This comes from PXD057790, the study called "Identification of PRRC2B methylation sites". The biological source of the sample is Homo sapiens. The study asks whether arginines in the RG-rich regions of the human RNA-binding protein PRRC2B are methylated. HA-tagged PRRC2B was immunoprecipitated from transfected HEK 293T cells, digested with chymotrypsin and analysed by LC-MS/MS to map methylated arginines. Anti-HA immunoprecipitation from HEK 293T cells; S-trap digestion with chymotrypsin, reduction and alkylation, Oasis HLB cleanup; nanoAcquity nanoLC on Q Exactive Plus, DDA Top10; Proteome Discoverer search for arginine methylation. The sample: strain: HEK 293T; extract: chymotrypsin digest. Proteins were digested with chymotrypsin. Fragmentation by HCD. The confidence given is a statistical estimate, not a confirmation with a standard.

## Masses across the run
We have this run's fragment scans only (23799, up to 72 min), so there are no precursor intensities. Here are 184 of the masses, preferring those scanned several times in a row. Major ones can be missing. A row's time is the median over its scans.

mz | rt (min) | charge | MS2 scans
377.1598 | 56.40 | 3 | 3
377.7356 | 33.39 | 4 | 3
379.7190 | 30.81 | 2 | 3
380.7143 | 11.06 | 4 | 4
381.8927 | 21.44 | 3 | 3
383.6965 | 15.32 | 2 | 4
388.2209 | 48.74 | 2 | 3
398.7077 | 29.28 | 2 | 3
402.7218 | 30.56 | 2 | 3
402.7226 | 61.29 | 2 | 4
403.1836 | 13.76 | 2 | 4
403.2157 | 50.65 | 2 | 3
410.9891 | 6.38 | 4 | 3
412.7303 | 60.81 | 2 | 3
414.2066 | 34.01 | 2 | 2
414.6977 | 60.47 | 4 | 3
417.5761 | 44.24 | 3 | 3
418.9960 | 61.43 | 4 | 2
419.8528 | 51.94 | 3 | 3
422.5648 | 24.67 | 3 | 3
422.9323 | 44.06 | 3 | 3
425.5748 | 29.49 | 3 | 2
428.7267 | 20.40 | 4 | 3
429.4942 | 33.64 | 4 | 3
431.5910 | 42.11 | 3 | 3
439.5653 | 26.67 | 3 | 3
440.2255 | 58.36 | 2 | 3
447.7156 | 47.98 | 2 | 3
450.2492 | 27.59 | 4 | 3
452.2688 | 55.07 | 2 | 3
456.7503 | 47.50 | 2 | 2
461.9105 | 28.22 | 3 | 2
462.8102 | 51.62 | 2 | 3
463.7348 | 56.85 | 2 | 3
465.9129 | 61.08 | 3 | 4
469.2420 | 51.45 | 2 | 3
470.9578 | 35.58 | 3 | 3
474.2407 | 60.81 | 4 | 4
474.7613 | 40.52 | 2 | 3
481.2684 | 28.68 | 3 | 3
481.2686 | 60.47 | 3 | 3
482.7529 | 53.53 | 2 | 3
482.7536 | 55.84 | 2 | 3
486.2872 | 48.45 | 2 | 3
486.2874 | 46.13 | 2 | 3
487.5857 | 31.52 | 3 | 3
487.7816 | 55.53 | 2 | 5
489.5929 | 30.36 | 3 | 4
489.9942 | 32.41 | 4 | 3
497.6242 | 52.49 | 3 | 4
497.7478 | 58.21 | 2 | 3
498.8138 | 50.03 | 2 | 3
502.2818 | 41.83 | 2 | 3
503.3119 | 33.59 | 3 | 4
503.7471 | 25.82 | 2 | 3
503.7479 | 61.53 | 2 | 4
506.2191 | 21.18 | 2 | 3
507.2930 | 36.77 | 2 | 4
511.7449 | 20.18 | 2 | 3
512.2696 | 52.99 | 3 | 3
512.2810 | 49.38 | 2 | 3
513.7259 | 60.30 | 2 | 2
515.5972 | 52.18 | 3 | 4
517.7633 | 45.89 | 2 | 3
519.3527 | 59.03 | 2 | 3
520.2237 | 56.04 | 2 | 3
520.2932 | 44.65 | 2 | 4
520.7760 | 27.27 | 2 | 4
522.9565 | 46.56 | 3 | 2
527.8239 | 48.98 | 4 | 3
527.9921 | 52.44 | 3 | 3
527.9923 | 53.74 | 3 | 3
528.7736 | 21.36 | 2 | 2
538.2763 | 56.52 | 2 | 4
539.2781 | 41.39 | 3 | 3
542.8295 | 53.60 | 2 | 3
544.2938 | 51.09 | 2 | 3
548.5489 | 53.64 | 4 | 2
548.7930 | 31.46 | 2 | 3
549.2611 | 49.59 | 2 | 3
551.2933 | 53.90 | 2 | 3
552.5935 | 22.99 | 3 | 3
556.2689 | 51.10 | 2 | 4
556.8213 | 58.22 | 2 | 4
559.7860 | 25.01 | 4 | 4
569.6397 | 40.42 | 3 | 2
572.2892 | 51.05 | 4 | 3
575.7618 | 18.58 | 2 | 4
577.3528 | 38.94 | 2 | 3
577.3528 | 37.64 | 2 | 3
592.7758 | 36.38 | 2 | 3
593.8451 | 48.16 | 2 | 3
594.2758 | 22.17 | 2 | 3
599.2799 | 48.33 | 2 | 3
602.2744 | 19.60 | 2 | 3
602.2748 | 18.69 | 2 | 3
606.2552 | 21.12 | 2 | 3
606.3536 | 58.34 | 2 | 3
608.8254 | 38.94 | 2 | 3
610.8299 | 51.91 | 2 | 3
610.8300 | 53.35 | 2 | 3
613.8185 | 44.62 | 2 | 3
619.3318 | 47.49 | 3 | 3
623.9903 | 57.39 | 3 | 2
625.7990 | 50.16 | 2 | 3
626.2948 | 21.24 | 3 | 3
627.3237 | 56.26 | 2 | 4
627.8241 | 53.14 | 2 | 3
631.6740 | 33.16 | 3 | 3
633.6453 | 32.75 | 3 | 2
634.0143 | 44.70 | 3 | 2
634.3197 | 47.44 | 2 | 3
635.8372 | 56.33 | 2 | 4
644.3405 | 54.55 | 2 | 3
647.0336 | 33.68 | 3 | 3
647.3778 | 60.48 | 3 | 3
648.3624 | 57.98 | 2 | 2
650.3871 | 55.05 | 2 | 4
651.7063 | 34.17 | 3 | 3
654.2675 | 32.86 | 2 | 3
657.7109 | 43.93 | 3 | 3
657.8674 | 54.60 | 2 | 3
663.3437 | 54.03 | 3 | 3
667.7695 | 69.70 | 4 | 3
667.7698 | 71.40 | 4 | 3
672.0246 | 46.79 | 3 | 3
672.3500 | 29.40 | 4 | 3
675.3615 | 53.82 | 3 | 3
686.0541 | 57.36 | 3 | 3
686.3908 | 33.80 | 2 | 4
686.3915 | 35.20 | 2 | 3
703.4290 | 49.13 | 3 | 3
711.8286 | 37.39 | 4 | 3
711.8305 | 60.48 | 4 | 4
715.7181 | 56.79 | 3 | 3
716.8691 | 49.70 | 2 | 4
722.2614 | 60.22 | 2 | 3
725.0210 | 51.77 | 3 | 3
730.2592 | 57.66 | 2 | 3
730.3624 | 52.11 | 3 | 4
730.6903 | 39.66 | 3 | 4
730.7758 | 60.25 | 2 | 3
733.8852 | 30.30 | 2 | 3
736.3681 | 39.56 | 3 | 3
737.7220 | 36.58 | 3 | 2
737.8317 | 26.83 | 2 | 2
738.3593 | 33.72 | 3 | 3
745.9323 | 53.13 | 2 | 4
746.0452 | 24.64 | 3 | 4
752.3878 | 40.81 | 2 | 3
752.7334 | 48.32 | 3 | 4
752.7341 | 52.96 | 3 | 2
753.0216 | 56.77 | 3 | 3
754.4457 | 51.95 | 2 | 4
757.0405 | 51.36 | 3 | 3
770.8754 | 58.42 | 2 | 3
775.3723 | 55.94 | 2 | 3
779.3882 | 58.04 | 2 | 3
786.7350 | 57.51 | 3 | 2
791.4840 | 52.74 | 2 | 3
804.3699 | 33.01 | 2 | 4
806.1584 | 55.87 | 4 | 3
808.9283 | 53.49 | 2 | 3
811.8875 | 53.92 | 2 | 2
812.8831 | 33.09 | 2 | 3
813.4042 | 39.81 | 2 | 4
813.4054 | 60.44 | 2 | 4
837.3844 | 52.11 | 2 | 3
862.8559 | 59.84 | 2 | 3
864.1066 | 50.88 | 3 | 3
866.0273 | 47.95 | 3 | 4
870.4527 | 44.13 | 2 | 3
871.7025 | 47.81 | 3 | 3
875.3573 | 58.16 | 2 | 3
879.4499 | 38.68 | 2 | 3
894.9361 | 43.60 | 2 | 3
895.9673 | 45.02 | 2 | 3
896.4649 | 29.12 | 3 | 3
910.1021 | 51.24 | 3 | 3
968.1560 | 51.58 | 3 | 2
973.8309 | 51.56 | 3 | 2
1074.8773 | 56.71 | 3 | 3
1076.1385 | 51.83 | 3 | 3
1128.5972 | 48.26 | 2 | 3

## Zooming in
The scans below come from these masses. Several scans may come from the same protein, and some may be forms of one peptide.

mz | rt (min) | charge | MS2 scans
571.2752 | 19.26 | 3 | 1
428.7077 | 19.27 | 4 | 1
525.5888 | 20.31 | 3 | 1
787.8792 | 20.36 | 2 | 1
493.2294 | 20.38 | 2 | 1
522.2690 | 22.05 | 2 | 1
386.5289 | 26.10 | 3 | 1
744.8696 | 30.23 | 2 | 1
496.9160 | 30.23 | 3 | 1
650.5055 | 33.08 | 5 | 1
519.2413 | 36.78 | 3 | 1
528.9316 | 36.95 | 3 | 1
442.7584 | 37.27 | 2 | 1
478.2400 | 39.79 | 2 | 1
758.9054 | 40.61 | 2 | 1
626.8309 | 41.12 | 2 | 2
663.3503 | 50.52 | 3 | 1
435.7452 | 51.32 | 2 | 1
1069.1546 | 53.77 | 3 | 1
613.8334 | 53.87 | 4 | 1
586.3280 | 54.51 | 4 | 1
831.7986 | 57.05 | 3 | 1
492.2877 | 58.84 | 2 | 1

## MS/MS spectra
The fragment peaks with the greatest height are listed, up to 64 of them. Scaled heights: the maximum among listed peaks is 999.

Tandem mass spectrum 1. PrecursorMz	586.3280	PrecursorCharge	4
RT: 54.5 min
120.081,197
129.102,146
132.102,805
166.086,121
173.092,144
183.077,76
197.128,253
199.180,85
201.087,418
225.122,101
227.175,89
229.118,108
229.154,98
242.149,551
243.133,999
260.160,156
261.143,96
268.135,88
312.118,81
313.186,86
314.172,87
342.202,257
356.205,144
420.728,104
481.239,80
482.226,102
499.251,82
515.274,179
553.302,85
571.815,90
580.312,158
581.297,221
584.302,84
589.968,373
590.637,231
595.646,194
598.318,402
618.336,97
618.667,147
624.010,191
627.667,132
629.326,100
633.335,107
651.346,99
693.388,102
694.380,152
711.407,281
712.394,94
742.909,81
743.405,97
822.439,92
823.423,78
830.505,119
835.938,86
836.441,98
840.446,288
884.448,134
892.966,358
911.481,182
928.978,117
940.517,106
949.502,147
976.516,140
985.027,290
Peptide: C[+57.0215]KEKPTTALLDKVADNLAIQL at M+1 - high
Fragment assignments:
132.102 y1
260.160 y2
515.274 b9^2
571.815 b10^2
629.326 b11^2
693.388 b12^2
742.909 b13^2
835.938 b15^2
892.966 b16^2
595.646 b16^3
949.502 b17^2
633.335 b17^3
985.027 b18^2
242.149 y2-18
243.133 y2-17
840.446 y8-17
884.448 b16-17^2
940.517 b17-18^2
976.516 b18-17^2
313.186 AIQ internal
342.202 LLD internal
743.405 b13^2 isotope
836.441 b15^2 isotope

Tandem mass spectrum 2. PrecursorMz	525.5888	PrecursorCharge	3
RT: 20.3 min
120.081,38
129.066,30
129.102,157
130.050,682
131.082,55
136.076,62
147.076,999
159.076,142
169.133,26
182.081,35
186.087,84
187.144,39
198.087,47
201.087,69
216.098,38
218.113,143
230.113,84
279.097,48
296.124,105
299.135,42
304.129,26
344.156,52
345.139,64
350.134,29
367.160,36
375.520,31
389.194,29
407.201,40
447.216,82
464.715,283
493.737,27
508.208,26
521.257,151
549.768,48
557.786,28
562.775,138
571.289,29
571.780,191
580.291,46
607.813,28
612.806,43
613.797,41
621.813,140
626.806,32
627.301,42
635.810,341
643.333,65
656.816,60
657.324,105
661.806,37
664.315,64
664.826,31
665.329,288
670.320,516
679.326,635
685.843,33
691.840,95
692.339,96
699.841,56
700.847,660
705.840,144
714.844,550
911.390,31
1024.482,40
Peptide: DRQQREDITQSAQ - high
Fragment assignments:
147.076 y1
218.113 y2
407.201 b6^2
464.715 b7^2
521.257 b8^2
571.780 b9^2
635.810 b10^2
679.326 b11^2
714.844 b12^2
129.066 y1-18
130.050 y1-17
201.087 y2-17
911.390 b7-17
1024.482 b8-17
562.775 b9-18^2
626.806 b10-18^2
627.301 b10-17^2
670.320 b11-18^2
705.840 b12-18^2
131.082 SA-28 internal
159.076 SA internal
198.087 QS-18 internal
216.098 QS internal
230.113 TQ internal

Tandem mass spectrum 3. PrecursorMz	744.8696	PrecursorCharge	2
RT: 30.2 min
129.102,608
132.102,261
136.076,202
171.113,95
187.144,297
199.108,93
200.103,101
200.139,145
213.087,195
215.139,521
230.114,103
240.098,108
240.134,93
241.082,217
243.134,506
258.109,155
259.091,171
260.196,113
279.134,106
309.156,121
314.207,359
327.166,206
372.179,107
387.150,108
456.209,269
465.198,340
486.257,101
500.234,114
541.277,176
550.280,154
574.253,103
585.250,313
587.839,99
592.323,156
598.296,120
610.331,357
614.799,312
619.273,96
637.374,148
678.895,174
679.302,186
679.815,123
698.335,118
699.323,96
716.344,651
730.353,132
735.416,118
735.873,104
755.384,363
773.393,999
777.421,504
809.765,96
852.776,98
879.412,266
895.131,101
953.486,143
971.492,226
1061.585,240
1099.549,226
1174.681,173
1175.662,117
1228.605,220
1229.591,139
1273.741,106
Peptide: AKHSSVYPTQEEL - high
Fragment assignments:
132.102 y1
716.344 y6
879.412 y7
200.139 b2
610.331 b6
773.393 b7
971.492 b9
486.257 b9^2
1099.549 b10
550.280 b10^2
1228.605 b11
614.799 b11^2
243.134 y2-18
372.179 y3-18
500.234 y4-18
698.335 y6-18
699.323 y6-17
592.323 b6-18
755.384 b7-18
953.486 b9-18
541.277 b10-18^2
735.873 prec-18^2
171.113 PT-28 internal
199.108 PT internal
230.114 TQ internal
240.098 QE-18 internal
241.082 EE-18 internal
258.109 QE internal
259.091 EE internal
309.156 PTQ-18 internal
327.166 PTQ internal
387.150 QEE internal
456.209 PTQE internal
585.250 PTQEE internal
136.076 Y immonium

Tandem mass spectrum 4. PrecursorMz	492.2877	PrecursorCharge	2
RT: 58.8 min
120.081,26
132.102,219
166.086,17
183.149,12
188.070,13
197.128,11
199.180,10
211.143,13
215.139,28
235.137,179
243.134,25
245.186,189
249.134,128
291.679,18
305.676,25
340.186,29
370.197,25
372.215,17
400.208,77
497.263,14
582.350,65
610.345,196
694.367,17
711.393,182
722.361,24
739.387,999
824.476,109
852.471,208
Peptide: RGWPLELL - high
Fragment assignments:
132.102 y1
245.186 y2
400.208 b3
497.263 b4
249.134 b4^2
610.345 b5
305.676 b5^2
739.387 b6
370.197 b6^2
852.471 b7
722.361 b6-17
372.215 a3
582.350 a5
711.393 a6
824.476 a7
183.149 PL-28 internal
211.143 PL internal
215.139 LE-28 internal
243.134 LE internal
340.186 PLE internal

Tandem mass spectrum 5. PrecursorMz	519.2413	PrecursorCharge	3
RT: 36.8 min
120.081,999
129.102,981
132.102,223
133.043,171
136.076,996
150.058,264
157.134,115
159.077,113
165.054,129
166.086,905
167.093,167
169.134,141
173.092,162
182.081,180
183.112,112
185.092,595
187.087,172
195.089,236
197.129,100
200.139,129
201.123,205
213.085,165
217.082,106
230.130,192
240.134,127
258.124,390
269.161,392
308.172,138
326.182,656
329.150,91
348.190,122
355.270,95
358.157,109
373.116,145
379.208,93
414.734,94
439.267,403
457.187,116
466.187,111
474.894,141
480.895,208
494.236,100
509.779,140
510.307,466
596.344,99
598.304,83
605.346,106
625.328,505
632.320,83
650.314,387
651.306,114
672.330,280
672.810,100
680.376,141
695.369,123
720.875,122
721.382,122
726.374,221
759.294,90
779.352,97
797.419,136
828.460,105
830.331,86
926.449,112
Peptide: DPC[+57.0215]EKEATDAIGHL - high
Fragment assignments:
132.102 y1
269.161 y2
326.182 y3
439.267 y4
510.307 y5
625.328 y6
726.374 y7
797.419 y8
926.449 y9
480.895 y13^3
213.085 b2
373.116 b3
759.294 b6
830.331 b7
466.187 b8^2
308.172 y3-18
457.187 b8-18^2
185.092 a2
379.208 AIGH internal
133.043 C(cam) immonium

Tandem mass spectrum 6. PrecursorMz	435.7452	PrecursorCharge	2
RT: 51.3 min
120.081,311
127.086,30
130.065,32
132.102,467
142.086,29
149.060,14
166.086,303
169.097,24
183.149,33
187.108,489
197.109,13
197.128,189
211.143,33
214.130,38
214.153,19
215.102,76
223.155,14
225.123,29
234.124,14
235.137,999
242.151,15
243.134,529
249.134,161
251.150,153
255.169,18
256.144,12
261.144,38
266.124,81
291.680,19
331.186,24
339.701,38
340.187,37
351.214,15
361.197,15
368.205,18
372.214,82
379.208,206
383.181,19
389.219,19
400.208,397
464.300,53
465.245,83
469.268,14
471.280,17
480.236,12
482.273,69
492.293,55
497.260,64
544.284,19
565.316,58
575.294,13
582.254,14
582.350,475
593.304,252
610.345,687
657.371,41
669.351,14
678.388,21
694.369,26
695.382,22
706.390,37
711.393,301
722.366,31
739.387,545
Against scan 4, this peptide measures about 113.08 Da lighter. Shared peaks include scan 4's b3, b4, b4^2, b5, b6 and y1.
Peptide: RGWPLEL - high
Fragment assignments:
132.102 y1
261.144 y2
471.280 y4
214.130 b2
400.208 b3
497.260 b4
249.134 b4^2
610.345 b5
739.387 b6
243.134 y2-18
383.181 b3-17
480.236 b4-17
722.366 b6-17
372.214 a3
469.268 a4
582.350 a5
711.393 a6
340.187 PLE internal

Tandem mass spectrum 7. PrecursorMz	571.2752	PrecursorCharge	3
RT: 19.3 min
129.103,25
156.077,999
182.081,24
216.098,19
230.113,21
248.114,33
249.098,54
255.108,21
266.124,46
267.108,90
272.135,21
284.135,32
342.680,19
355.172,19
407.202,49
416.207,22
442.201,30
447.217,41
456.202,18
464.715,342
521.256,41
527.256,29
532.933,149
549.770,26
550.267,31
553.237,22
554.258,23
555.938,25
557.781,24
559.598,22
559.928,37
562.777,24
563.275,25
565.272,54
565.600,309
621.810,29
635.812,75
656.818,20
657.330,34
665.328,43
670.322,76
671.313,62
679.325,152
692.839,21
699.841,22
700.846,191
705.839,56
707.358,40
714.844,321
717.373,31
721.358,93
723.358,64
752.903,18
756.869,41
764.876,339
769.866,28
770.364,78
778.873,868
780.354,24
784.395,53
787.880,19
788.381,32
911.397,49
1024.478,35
Against scan 2, this peptide measures about 137.06 Da heavier. Shared peaks include that scan's b6^2, b7^2, b8^2, b10^2, b11^2 and b12^2. Shifted by that mass: scan 2's y1 to 284.135 (y2 here), y2 to 355.172 (y3 here).
Peptide: DRQQREDITQSAQH - high
Fragment assignments:
156.077 y1
284.135 y2
355.172 y3
442.201 y4
671.313 y6
784.395 y7
656.818 y11^2
532.933 y13^3
272.135 b2
342.680 b5^2
407.202 b6^2
464.715 b7^2
521.256 b8^2
635.812 b10^2
679.325 b11^2
714.844 b12^2
778.873 b13^2
266.124 y2-18
267.108 y2-17
553.237 y5-17
255.108 b2-17
911.397 b7-17
456.202 b7-17^2
1024.478 b8-17
562.777 b9-18^2
670.322 b11-18^2
705.839 b12-18^2
769.866 b13-18^2
770.364 b13-17^2
565.272 prec-18^3
565.600 prec-17^3
216.098 QS internal
230.113 TQ internal
563.275 b9-18^2 isotope

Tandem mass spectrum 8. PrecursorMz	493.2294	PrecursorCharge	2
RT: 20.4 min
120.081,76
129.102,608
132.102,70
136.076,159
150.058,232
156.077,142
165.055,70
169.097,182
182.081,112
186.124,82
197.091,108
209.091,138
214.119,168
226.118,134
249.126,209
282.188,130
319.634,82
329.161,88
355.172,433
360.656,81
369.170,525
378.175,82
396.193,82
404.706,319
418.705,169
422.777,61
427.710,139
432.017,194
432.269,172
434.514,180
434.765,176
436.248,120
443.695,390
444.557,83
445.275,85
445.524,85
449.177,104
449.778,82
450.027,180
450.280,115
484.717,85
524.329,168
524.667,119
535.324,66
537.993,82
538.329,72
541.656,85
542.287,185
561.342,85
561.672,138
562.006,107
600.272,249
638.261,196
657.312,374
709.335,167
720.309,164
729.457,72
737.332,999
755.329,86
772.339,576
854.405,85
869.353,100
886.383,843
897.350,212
Peptide: VNDDRHVM - high
Fragment assignments:
150.058 y1
249.126 y2
542.287 y4
657.312 y5
329.161 y5^2
772.339 y6
886.383 y7
443.695 y7^2
214.119 b2
600.272 b5
737.332 b6
369.170 b6^2
418.705 b7^2
869.353 y7-17
197.091 b2-17
720.309 b6-17
360.656 b6-17^2
186.124 a2
709.335 a6
484.717 prec-17^2

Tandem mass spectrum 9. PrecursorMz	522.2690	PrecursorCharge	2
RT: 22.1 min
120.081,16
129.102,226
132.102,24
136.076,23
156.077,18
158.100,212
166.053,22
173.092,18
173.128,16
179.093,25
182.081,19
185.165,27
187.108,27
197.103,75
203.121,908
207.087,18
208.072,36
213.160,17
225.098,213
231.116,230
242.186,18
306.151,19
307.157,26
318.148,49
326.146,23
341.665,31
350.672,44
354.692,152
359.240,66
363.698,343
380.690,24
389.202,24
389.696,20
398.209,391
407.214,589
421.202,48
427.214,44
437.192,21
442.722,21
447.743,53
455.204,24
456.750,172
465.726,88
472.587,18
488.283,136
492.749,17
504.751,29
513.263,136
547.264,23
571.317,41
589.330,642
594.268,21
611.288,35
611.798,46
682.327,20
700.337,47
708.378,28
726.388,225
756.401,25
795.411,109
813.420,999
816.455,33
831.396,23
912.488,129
Peptide: MVSHTERAL - high
Fragment assignments:
132.102 y1
359.240 y3
488.283 y4
589.330 y5
726.388 y6
363.698 y6^2
813.420 y7
407.214 y7^2
912.488 y8
456.750 y8^2
231.116 b2
318.148 b3
455.204 b4
421.202 b7^2
571.317 y5-18
708.378 y6-18
354.692 y6-18^2
795.411 y7-18
398.209 y7-18^2
447.743 y8-18^2
437.192 b4-18
203.121 a2
427.214 a4
513.263 prec-18^2
187.108 VS internal
197.103 SH-28 internal
207.087 SH-18 internal
225.098 SH internal
326.146 SHT internal

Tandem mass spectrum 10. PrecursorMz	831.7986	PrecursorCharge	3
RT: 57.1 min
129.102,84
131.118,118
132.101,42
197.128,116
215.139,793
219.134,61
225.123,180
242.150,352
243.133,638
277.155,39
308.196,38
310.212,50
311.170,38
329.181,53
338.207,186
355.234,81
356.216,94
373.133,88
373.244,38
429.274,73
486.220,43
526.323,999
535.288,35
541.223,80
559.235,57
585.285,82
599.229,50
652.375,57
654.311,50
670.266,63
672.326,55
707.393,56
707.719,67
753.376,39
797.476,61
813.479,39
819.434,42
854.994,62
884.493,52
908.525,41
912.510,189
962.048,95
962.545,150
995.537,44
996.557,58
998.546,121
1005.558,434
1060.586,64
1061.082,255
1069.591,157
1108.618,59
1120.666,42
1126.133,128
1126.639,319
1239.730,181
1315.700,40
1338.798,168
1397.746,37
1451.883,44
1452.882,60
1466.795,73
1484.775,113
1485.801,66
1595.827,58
Peptide: EILQSVDDAAIVIKNTKEPPLSL - high
Fragment assignments:
132.101 y1
219.134 y2
429.274 y4
526.323 y5
998.546 y9
1126.639 y10
1239.730 y11
1338.798 y12
1451.883 y13
797.476 y15^2
854.994 y16^2
912.510 y17^2
962.048 y18^2
1005.558 y19^2
1069.591 y20^2
1126.133 y21^2
243.133 b2
356.216 b3
1108.618 y10-18
996.557 y19-18^2
1060.586 y20-18^2
1061.082 y20-17^2
225.123 b2-18
338.207 b3-18
652.375 b6-18
215.139 a2
242.150 LQ internal
308.196 PPL internal
311.170 LQS-18 internal
329.181 LQS internal
355.234 ILQ internal
373.133 DDAA internal
962.545 y18^2 isotope
1452.882 y13 isotope

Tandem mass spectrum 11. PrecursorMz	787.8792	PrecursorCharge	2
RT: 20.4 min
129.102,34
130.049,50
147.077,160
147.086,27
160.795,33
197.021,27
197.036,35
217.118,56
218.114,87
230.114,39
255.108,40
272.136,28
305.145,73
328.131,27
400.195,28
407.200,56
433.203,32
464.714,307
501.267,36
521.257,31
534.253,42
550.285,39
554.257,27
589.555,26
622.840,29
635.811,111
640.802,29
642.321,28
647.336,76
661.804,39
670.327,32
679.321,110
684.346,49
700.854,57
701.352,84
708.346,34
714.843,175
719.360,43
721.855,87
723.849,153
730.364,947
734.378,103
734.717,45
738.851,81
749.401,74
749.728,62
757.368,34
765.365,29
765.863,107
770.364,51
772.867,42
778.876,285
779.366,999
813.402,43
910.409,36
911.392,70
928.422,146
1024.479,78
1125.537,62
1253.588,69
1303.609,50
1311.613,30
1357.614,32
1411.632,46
Same neutral mass as scan 2, in a different charge state and at about the same time. The peaks in common include that scan's b6^2, b7^2, b8^2, b10^2, b11^2, b12^2, y1 and y2.
Peptide: DRQQREDITQSAQ - high
Fragment assignments:
147.077 y1
218.114 y2
305.145 y3
433.203 y4
534.253 y5
647.336 y6
1303.609 y11
730.364 y12^2
272.136 b2
400.195 b3
684.346 b5
813.402 b6
407.200 b6^2
928.422 b7
464.714 b7^2
521.257 b8^2
635.811 b10^2
679.321 b11^2
714.843 b12^2
130.049 y1-17
721.855 y12-17^2
255.108 b2-17
910.409 b7-18
911.392 b7-17
1024.479 b8-17
1125.537 b9-17
1253.588 b10-17
670.327 b11-18^2
778.876 prec-18^2
779.366 prec-17^2
230.114 TQ internal

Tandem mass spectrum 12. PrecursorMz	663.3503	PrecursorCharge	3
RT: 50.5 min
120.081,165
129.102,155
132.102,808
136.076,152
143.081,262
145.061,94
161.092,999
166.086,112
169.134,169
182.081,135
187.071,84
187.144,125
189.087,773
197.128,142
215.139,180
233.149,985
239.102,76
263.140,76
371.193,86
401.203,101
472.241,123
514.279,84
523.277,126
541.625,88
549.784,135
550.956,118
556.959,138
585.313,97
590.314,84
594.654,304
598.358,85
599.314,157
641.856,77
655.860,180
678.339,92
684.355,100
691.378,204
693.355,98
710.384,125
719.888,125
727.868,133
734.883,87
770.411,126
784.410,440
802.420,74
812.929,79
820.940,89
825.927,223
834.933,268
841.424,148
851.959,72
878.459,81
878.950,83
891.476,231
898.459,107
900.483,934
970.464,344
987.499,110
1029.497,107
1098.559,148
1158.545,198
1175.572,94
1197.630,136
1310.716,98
Peptide: TSPVVREEMEKVLAGETL - high
Fragment assignments:
132.102 y1
233.149 y2
802.420 y14^2
851.959 y15^2
900.483 y16^2
189.087 b2
898.459 b8
1029.497 b9
1158.545 b10
693.355 b12^2
878.459 b16^2
215.139 y2-18
401.203 y4-18
472.241 y5-18
891.476 y16-18^2
684.355 b12-18^2
161.092 a2
169.134 PV-28 internal
187.071 GE internal
197.128 PV internal
371.193 LAGE internal
710.384 PVVREE internal

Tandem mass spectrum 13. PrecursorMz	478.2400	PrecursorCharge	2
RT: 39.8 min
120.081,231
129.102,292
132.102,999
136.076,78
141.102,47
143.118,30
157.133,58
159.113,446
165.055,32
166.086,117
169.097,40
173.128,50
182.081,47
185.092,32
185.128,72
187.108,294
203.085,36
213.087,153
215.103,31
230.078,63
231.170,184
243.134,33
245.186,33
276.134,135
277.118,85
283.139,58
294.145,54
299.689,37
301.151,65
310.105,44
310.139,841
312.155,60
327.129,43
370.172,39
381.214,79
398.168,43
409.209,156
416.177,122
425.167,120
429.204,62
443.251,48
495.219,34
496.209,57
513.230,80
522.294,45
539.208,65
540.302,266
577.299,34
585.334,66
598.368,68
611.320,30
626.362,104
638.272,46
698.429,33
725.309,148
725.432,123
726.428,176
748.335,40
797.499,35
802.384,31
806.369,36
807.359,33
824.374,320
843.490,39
Peptide: SVNDPPDVL - high
Fragment assignments:
132.102 y1
231.170 y2
443.251 y4
540.302 y5
187.108 b2
301.151 b3
416.177 b4
513.230 b5
725.309 b7
824.374 b8
522.294 y5-18
169.097 b2-18
283.139 b3-18
398.168 b4-18
495.219 b5-18
496.209 b5-17
806.369 b8-18
807.359 b8-17
159.113 a2
185.092 DP-28 internal
213.087 DP internal
215.103 DV internal
230.078 ND internal
310.139 DPP internal
312.155 PDV internal
327.129 NDP internal
409.209 PPDV internal
425.167 DPPD internal

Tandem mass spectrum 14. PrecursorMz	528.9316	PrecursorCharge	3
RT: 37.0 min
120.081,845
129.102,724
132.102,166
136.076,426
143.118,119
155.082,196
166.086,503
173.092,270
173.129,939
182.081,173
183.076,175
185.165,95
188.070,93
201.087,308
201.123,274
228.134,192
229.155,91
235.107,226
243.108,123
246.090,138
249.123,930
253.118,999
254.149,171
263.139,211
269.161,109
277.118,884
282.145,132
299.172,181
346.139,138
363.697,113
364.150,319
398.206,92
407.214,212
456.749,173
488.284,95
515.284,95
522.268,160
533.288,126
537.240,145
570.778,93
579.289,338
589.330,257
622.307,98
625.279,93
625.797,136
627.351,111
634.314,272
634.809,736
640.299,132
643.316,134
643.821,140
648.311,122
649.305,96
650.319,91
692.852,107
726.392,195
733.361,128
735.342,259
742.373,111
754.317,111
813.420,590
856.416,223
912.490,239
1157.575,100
Against scan 9, the neutral mass is about 541.25 Da heavier. Recurring here: that scan's y4, y5, y6, y6^2, y7, y7^2, y8 and y8^2.
Peptide: EAVQNMVSHTERAL - high
Fragment assignments:
132.102 y1
488.284 y4
589.330 y5
726.392 y6
363.697 y6^2
813.420 y7
407.214 y7^2
912.490 y8
456.749 y8^2
522.268 y9^2
1157.575 y10
579.289 y10^2
643.316 y11^2
692.852 y12^2
201.087 b2
398.206 y7-18^2
570.778 y10-17^2
634.314 y11-18^2
634.809 y11-17^2
183.076 b2-18
282.145 b3-18
173.092 a2
299.172 AVQ internal
643.821 y11^2 isotope

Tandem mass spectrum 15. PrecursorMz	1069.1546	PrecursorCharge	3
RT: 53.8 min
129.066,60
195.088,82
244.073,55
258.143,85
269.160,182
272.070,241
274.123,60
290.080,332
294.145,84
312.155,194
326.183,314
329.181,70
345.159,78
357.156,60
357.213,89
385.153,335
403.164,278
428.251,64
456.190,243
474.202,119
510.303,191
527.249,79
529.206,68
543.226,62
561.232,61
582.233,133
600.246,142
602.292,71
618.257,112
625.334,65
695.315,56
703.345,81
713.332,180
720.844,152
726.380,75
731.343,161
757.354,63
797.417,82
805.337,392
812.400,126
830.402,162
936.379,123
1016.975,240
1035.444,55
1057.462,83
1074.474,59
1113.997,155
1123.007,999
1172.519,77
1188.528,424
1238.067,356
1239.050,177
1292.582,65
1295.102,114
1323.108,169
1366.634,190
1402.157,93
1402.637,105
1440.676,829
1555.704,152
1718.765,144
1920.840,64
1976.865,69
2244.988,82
Compared with scan 5, this peptide measures about 1649.74 Da heavier. Shared peaks include scan 5's y2, y3, y5, y6, y7 and y8.
Peptide: EC[+57.0215]LASGIVMPDGSGIYDPC[+57.0215]EKEATDAIGHL - high
Fragment assignments:
269.160 y2
326.183 y3
510.303 y5
625.334 y6
726.380 y7
797.417 y8
1440.676 y13
720.844 y13^2
1555.704 y14
1718.765 y15
1016.975 y19^2
1074.474 y20^2
2244.988 y21
1123.007 y21^2
1188.528 y22^2
1238.067 y23^2
1323.108 y25^2
1366.634 y26^2
1402.157 y27^2
290.080 b2
403.164 b3
474.202 b4
561.232 b5
618.257 b6
731.343 b7
830.402 b8
1113.997 y21-18^2
272.070 b2-18
385.153 b3-18
456.190 b4-18
543.226 b5-18
600.246 b6-18
713.332 b7-18
812.400 b8-18
703.345 a7
195.088 GH internal
258.143 EK internal
274.123 C[+57.0215]L internal
329.181 KEA internal
345.159 C[+57.0215]LA internal
357.213 SGIV internal
527.249 PDGSGI internal

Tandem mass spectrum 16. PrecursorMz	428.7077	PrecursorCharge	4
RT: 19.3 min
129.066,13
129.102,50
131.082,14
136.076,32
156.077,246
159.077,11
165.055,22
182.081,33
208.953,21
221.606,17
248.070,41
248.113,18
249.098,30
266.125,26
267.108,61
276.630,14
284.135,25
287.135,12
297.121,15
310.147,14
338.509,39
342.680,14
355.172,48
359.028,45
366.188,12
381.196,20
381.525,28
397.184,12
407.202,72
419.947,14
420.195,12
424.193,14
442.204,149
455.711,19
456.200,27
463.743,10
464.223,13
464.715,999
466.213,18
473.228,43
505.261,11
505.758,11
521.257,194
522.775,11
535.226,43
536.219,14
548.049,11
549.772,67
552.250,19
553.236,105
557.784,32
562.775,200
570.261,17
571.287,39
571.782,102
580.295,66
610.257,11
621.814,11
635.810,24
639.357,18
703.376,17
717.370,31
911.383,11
The same neutral mass as scan 7, in a different charge state and at about the same time. Recurring here: that scan's b6^2, b7^2, b8^2, b10^2, y1, y2, y3 and y4.
Peptide: DRQQREDITQSAQH - high
Fragment assignments:
156.077 y1
284.135 y2
355.172 y3
442.204 y4
221.606 y4^2
570.261 y5
342.680 b5^2
407.202 b6^2
464.715 b7^2
310.147 b7^3
521.257 b8^2
571.782 b9^2
381.525 b9^3
635.810 b10^2
266.125 y2-18
267.108 y2-17
424.193 y4-18
552.250 y5-18
553.236 y5-17
276.630 y5-18^2
455.711 b7-18^2
456.200 b7-17^2
562.775 b9-18^2
131.082 SA-28 internal
159.077 SA internal
287.135 QSA internal

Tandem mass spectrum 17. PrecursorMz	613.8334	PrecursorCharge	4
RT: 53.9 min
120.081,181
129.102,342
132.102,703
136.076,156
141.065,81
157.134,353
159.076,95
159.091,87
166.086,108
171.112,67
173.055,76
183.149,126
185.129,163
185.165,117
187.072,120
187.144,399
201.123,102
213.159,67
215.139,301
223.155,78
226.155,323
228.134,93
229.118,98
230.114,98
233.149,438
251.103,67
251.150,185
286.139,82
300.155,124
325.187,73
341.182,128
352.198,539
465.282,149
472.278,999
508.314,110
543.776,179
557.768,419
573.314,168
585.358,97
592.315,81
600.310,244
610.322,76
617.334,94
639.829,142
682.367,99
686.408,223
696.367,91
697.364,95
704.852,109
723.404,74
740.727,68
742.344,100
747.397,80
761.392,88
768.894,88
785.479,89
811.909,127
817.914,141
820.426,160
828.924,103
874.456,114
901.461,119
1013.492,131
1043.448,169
Peptide: TIHLTSPVVREEMEKVLAGETL - fairly high
Fragment assignments:
132.102 y1
233.149 y2
610.322 y11^2
215.139 b2
352.198 b3
465.282 b4
747.397 b13^2
811.909 b14^2
617.334 b16^3
740.727 b20^3
187.144 a2
286.139 TSP internal

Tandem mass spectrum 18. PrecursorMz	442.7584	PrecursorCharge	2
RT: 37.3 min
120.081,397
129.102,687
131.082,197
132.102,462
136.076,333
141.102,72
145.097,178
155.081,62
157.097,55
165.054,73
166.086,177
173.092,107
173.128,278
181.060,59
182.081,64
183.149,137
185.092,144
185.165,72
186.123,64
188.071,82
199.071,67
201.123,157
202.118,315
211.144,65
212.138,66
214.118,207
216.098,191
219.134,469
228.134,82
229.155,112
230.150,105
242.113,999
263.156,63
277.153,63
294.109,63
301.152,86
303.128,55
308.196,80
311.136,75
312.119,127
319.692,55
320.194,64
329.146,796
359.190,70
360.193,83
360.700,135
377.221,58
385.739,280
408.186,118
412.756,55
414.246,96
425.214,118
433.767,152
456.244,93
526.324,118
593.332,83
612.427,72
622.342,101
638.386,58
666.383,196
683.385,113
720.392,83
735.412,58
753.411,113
Against scan 10, this peptide measures about 1608.87 Da lighter. Recurring here: scan 10's y1, y2 and y5.
Peptide: TKEPPLSL - high
Fragment assignments:
132.102 y1
219.134 y2
526.324 y5
230.150 b2
359.190 b3
456.244 b4
277.153 b5^2
666.383 b6
753.411 b7
201.123 y2-18
212.138 b2-18
638.386 a6

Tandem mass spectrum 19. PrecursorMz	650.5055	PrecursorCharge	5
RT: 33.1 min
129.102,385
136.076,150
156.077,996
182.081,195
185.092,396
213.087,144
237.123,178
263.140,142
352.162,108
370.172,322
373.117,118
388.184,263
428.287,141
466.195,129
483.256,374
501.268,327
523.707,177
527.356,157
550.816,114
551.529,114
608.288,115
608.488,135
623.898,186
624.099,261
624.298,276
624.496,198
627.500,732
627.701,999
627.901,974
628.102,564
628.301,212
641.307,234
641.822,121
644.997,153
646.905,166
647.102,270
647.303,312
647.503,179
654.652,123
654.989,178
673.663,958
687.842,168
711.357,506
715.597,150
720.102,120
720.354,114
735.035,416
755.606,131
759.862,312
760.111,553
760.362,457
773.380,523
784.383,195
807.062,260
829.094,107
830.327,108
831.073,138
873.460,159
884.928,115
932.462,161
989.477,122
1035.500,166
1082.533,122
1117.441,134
Compared with scan 5, this peptide measures about 1692.79 Da heavier. Shared peaks include that scan's b2, b3, b7 and b8^2.
Peptide: DPC[+57.0215]EKEATDAIGHLDRQQREDITQSAQH - fairly high
Fragment assignments:
156.077 y1
654.652 y16^3
673.663 y17^3
711.357 y18^3
735.035 y19^3
773.380 y20^3
807.062 y21^3
627.500 y27^5
213.087 b2
373.117 b3
830.327 b7
466.195 b8^2
523.707 b9^2
1117.441 b10
185.092 a2
646.905 prec-18^5
647.102 prec-17^5
388.184 TQSA internal
627.701 y27^5 isotope
627.901 y27^5 2nd isotope
628.102 y27^5 3rd isotope
647.303 prec-17^5 isotope
647.503 prec-17^5 2nd isotope
654.989 y16^3 isotope

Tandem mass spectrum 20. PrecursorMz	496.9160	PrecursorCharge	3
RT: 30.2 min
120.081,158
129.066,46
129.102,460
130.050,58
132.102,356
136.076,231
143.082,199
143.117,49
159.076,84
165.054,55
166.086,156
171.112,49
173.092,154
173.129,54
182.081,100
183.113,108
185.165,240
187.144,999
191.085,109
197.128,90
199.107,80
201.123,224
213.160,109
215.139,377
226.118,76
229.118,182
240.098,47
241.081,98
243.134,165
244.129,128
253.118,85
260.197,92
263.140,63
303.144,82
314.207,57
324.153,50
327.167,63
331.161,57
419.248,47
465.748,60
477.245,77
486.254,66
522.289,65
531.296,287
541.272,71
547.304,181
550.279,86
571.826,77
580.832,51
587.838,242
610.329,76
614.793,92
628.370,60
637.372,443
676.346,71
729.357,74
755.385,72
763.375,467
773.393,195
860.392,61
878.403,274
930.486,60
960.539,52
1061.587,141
Same neutral mass as scan 3, at another charge and at about the same time. Shared peaks include that scan's b6, b7, b9^2, b10^2, b11^2 and y1.
Peptide: AKHSSVYPTQEEL - high
Fragment assignments:
132.102 y1
610.329 b6
773.393 b7
486.254 b9^2
550.279 b10^2
614.793 b11^2
243.134 y2-18
183.113 b2-17
755.385 b7-18
477.245 b9-18^2
541.272 b10-18^2
136.076 Y immonium

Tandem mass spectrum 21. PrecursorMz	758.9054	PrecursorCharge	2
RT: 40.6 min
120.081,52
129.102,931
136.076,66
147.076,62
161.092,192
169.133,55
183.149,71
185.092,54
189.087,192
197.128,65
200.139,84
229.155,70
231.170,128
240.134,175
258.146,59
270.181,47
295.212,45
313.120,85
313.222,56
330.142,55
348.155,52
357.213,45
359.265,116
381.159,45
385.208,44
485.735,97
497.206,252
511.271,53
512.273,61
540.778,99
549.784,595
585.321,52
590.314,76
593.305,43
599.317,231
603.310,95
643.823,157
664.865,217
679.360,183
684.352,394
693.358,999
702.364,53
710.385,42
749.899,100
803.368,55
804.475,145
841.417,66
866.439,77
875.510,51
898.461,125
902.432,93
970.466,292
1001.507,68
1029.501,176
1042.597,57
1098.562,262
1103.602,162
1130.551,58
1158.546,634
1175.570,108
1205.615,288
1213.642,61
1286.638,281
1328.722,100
Against scan 12, the neutral mass is about 471.23 Da lighter. Shared peaks include scan 12's b2, b8, b9, b10 and b12^2. Shifted by that mass, divided by the ion's charge: scan 12's y16^2 to 664.865 (y11^2 here).
Peptide: TSPVVREEMEKVL - high
Fragment assignments:
231.170 y2
359.265 y3
1328.722 y11
664.865 y11^2
189.087 b2
385.208 b4
898.461 b8
1029.501 b9
1158.546 b10
1286.638 b11
643.823 b11^2
693.358 b12^2
684.352 b12-18^2
161.092 a2
258.146 a3
357.213 a4
1001.507 a9
1130.551 a10
749.899 prec-18^2
169.133 PV-28 internal
185.092 SP internal
197.128 PV internal
710.385 PVVREE internal

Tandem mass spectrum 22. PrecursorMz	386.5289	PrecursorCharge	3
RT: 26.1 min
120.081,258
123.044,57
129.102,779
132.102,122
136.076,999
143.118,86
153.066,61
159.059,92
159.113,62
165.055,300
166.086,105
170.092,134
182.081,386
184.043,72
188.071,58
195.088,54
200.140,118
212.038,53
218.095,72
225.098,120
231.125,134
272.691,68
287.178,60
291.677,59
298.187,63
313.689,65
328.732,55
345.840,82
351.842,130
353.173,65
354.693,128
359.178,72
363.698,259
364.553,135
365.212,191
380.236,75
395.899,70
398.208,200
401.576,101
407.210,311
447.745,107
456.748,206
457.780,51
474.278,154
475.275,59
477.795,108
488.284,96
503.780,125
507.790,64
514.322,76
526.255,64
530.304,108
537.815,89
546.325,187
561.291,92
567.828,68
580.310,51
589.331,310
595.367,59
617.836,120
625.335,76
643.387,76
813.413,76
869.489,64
Against scan 9, the neutral mass is about 114.04 Da heavier. The peaks in common include scan 9's y1, y4, y5, y6^2, y7, y7^2 and y8^2.
Peptide: NMVSHTERAL - high
Fragment assignments:
132.102 y1
488.284 y4
589.331 y5
363.698 y6^2
813.413 y7
407.210 y7^2
456.748 y8^2
354.693 y6-18^2
398.208 y7-18^2
447.745 y8-18^2
218.095 a2

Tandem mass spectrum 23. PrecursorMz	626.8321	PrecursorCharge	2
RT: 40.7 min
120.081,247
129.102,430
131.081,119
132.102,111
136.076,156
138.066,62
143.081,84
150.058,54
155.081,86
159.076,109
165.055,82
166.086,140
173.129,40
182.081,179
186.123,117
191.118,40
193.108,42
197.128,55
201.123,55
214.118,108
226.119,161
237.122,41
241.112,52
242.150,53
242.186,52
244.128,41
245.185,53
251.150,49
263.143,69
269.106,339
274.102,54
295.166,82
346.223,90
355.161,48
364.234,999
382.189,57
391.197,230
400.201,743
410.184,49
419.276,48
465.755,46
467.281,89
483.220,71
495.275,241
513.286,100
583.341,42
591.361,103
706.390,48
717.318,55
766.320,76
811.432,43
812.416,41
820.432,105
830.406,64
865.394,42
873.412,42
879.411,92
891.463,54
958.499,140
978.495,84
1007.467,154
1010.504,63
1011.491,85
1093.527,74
Peptide: IKPGAEQSFLY - medium
Fragment assignments:
182.081 y1
295.166 y2
242.186 b2
811.432 b8
958.499 b9
706.390 b7-18
120.081 F immonium
136.076 Y immonium

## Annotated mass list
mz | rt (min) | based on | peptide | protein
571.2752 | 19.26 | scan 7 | DRQQREDITQSAQH | ILF3
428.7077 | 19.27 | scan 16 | DRQQREDITQSAQH | ILF3
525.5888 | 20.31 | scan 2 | DRQQREDITQSAQ | ILF3
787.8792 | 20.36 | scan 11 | DRQQREDITQSAQ | ILF3
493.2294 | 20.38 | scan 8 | VNDDRHVM | ILF3
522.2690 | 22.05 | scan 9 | MVSHTERAL | ILF3
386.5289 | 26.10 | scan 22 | NMVSHTERAL | ILF3
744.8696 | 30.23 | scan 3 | AKHSSVYPTQEEL | ILF3
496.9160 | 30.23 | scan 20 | AKHSSVYPTQEEL | ILF3
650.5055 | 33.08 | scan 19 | DPC[+57.0215]EKEATDAIGHLDRQQREDITQSAQH | ILF3
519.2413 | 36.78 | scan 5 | DPC[+57.0215]EKEATDAIGHL | ILF3
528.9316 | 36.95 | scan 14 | EAVQNMVSHTERAL | ILF3
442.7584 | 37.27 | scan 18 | TKEPPLSL | ILF3
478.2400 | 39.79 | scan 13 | SVNDPPDVL | ILF3
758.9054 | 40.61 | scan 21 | TSPVVREEMEKVL | ILF3
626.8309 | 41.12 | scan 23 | IKPGAEQSFLY (uncertain) | -
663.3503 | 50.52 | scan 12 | TSPVVREEMEKVLAGETL | ILF3
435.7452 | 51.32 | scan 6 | RGWPLEL | ILF3
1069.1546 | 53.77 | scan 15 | EC[+57.0215]LASGIVMPDGSGIYDPC[+57.0215]EKEATDAIGHL | ILF3
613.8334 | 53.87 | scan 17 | TIHLTSPVVREEMEKVLAGETL | ILF3
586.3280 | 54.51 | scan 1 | C[+57.0215]KEKPTTALLDKVADNLAIQL at M+1 | ILF3
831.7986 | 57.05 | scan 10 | EILQSVDDAAIVIKNTKEPPLSL | ILF3
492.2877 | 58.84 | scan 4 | RGWPLELL | ILF3

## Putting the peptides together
- Scans 1, 2, 3, 4, 5, 6, 7, 8, 9, 10, 11, 12, 13, 14, 15, 16, 17, 18, 19, 20, 21 and 22: 19 peptides of Interleukin enhancer-binding factor 3 (ILF3, Q12906). These scans cover residues 8-42, 116-136, 145-198, 247-254 and 277-320 of its 894 residues.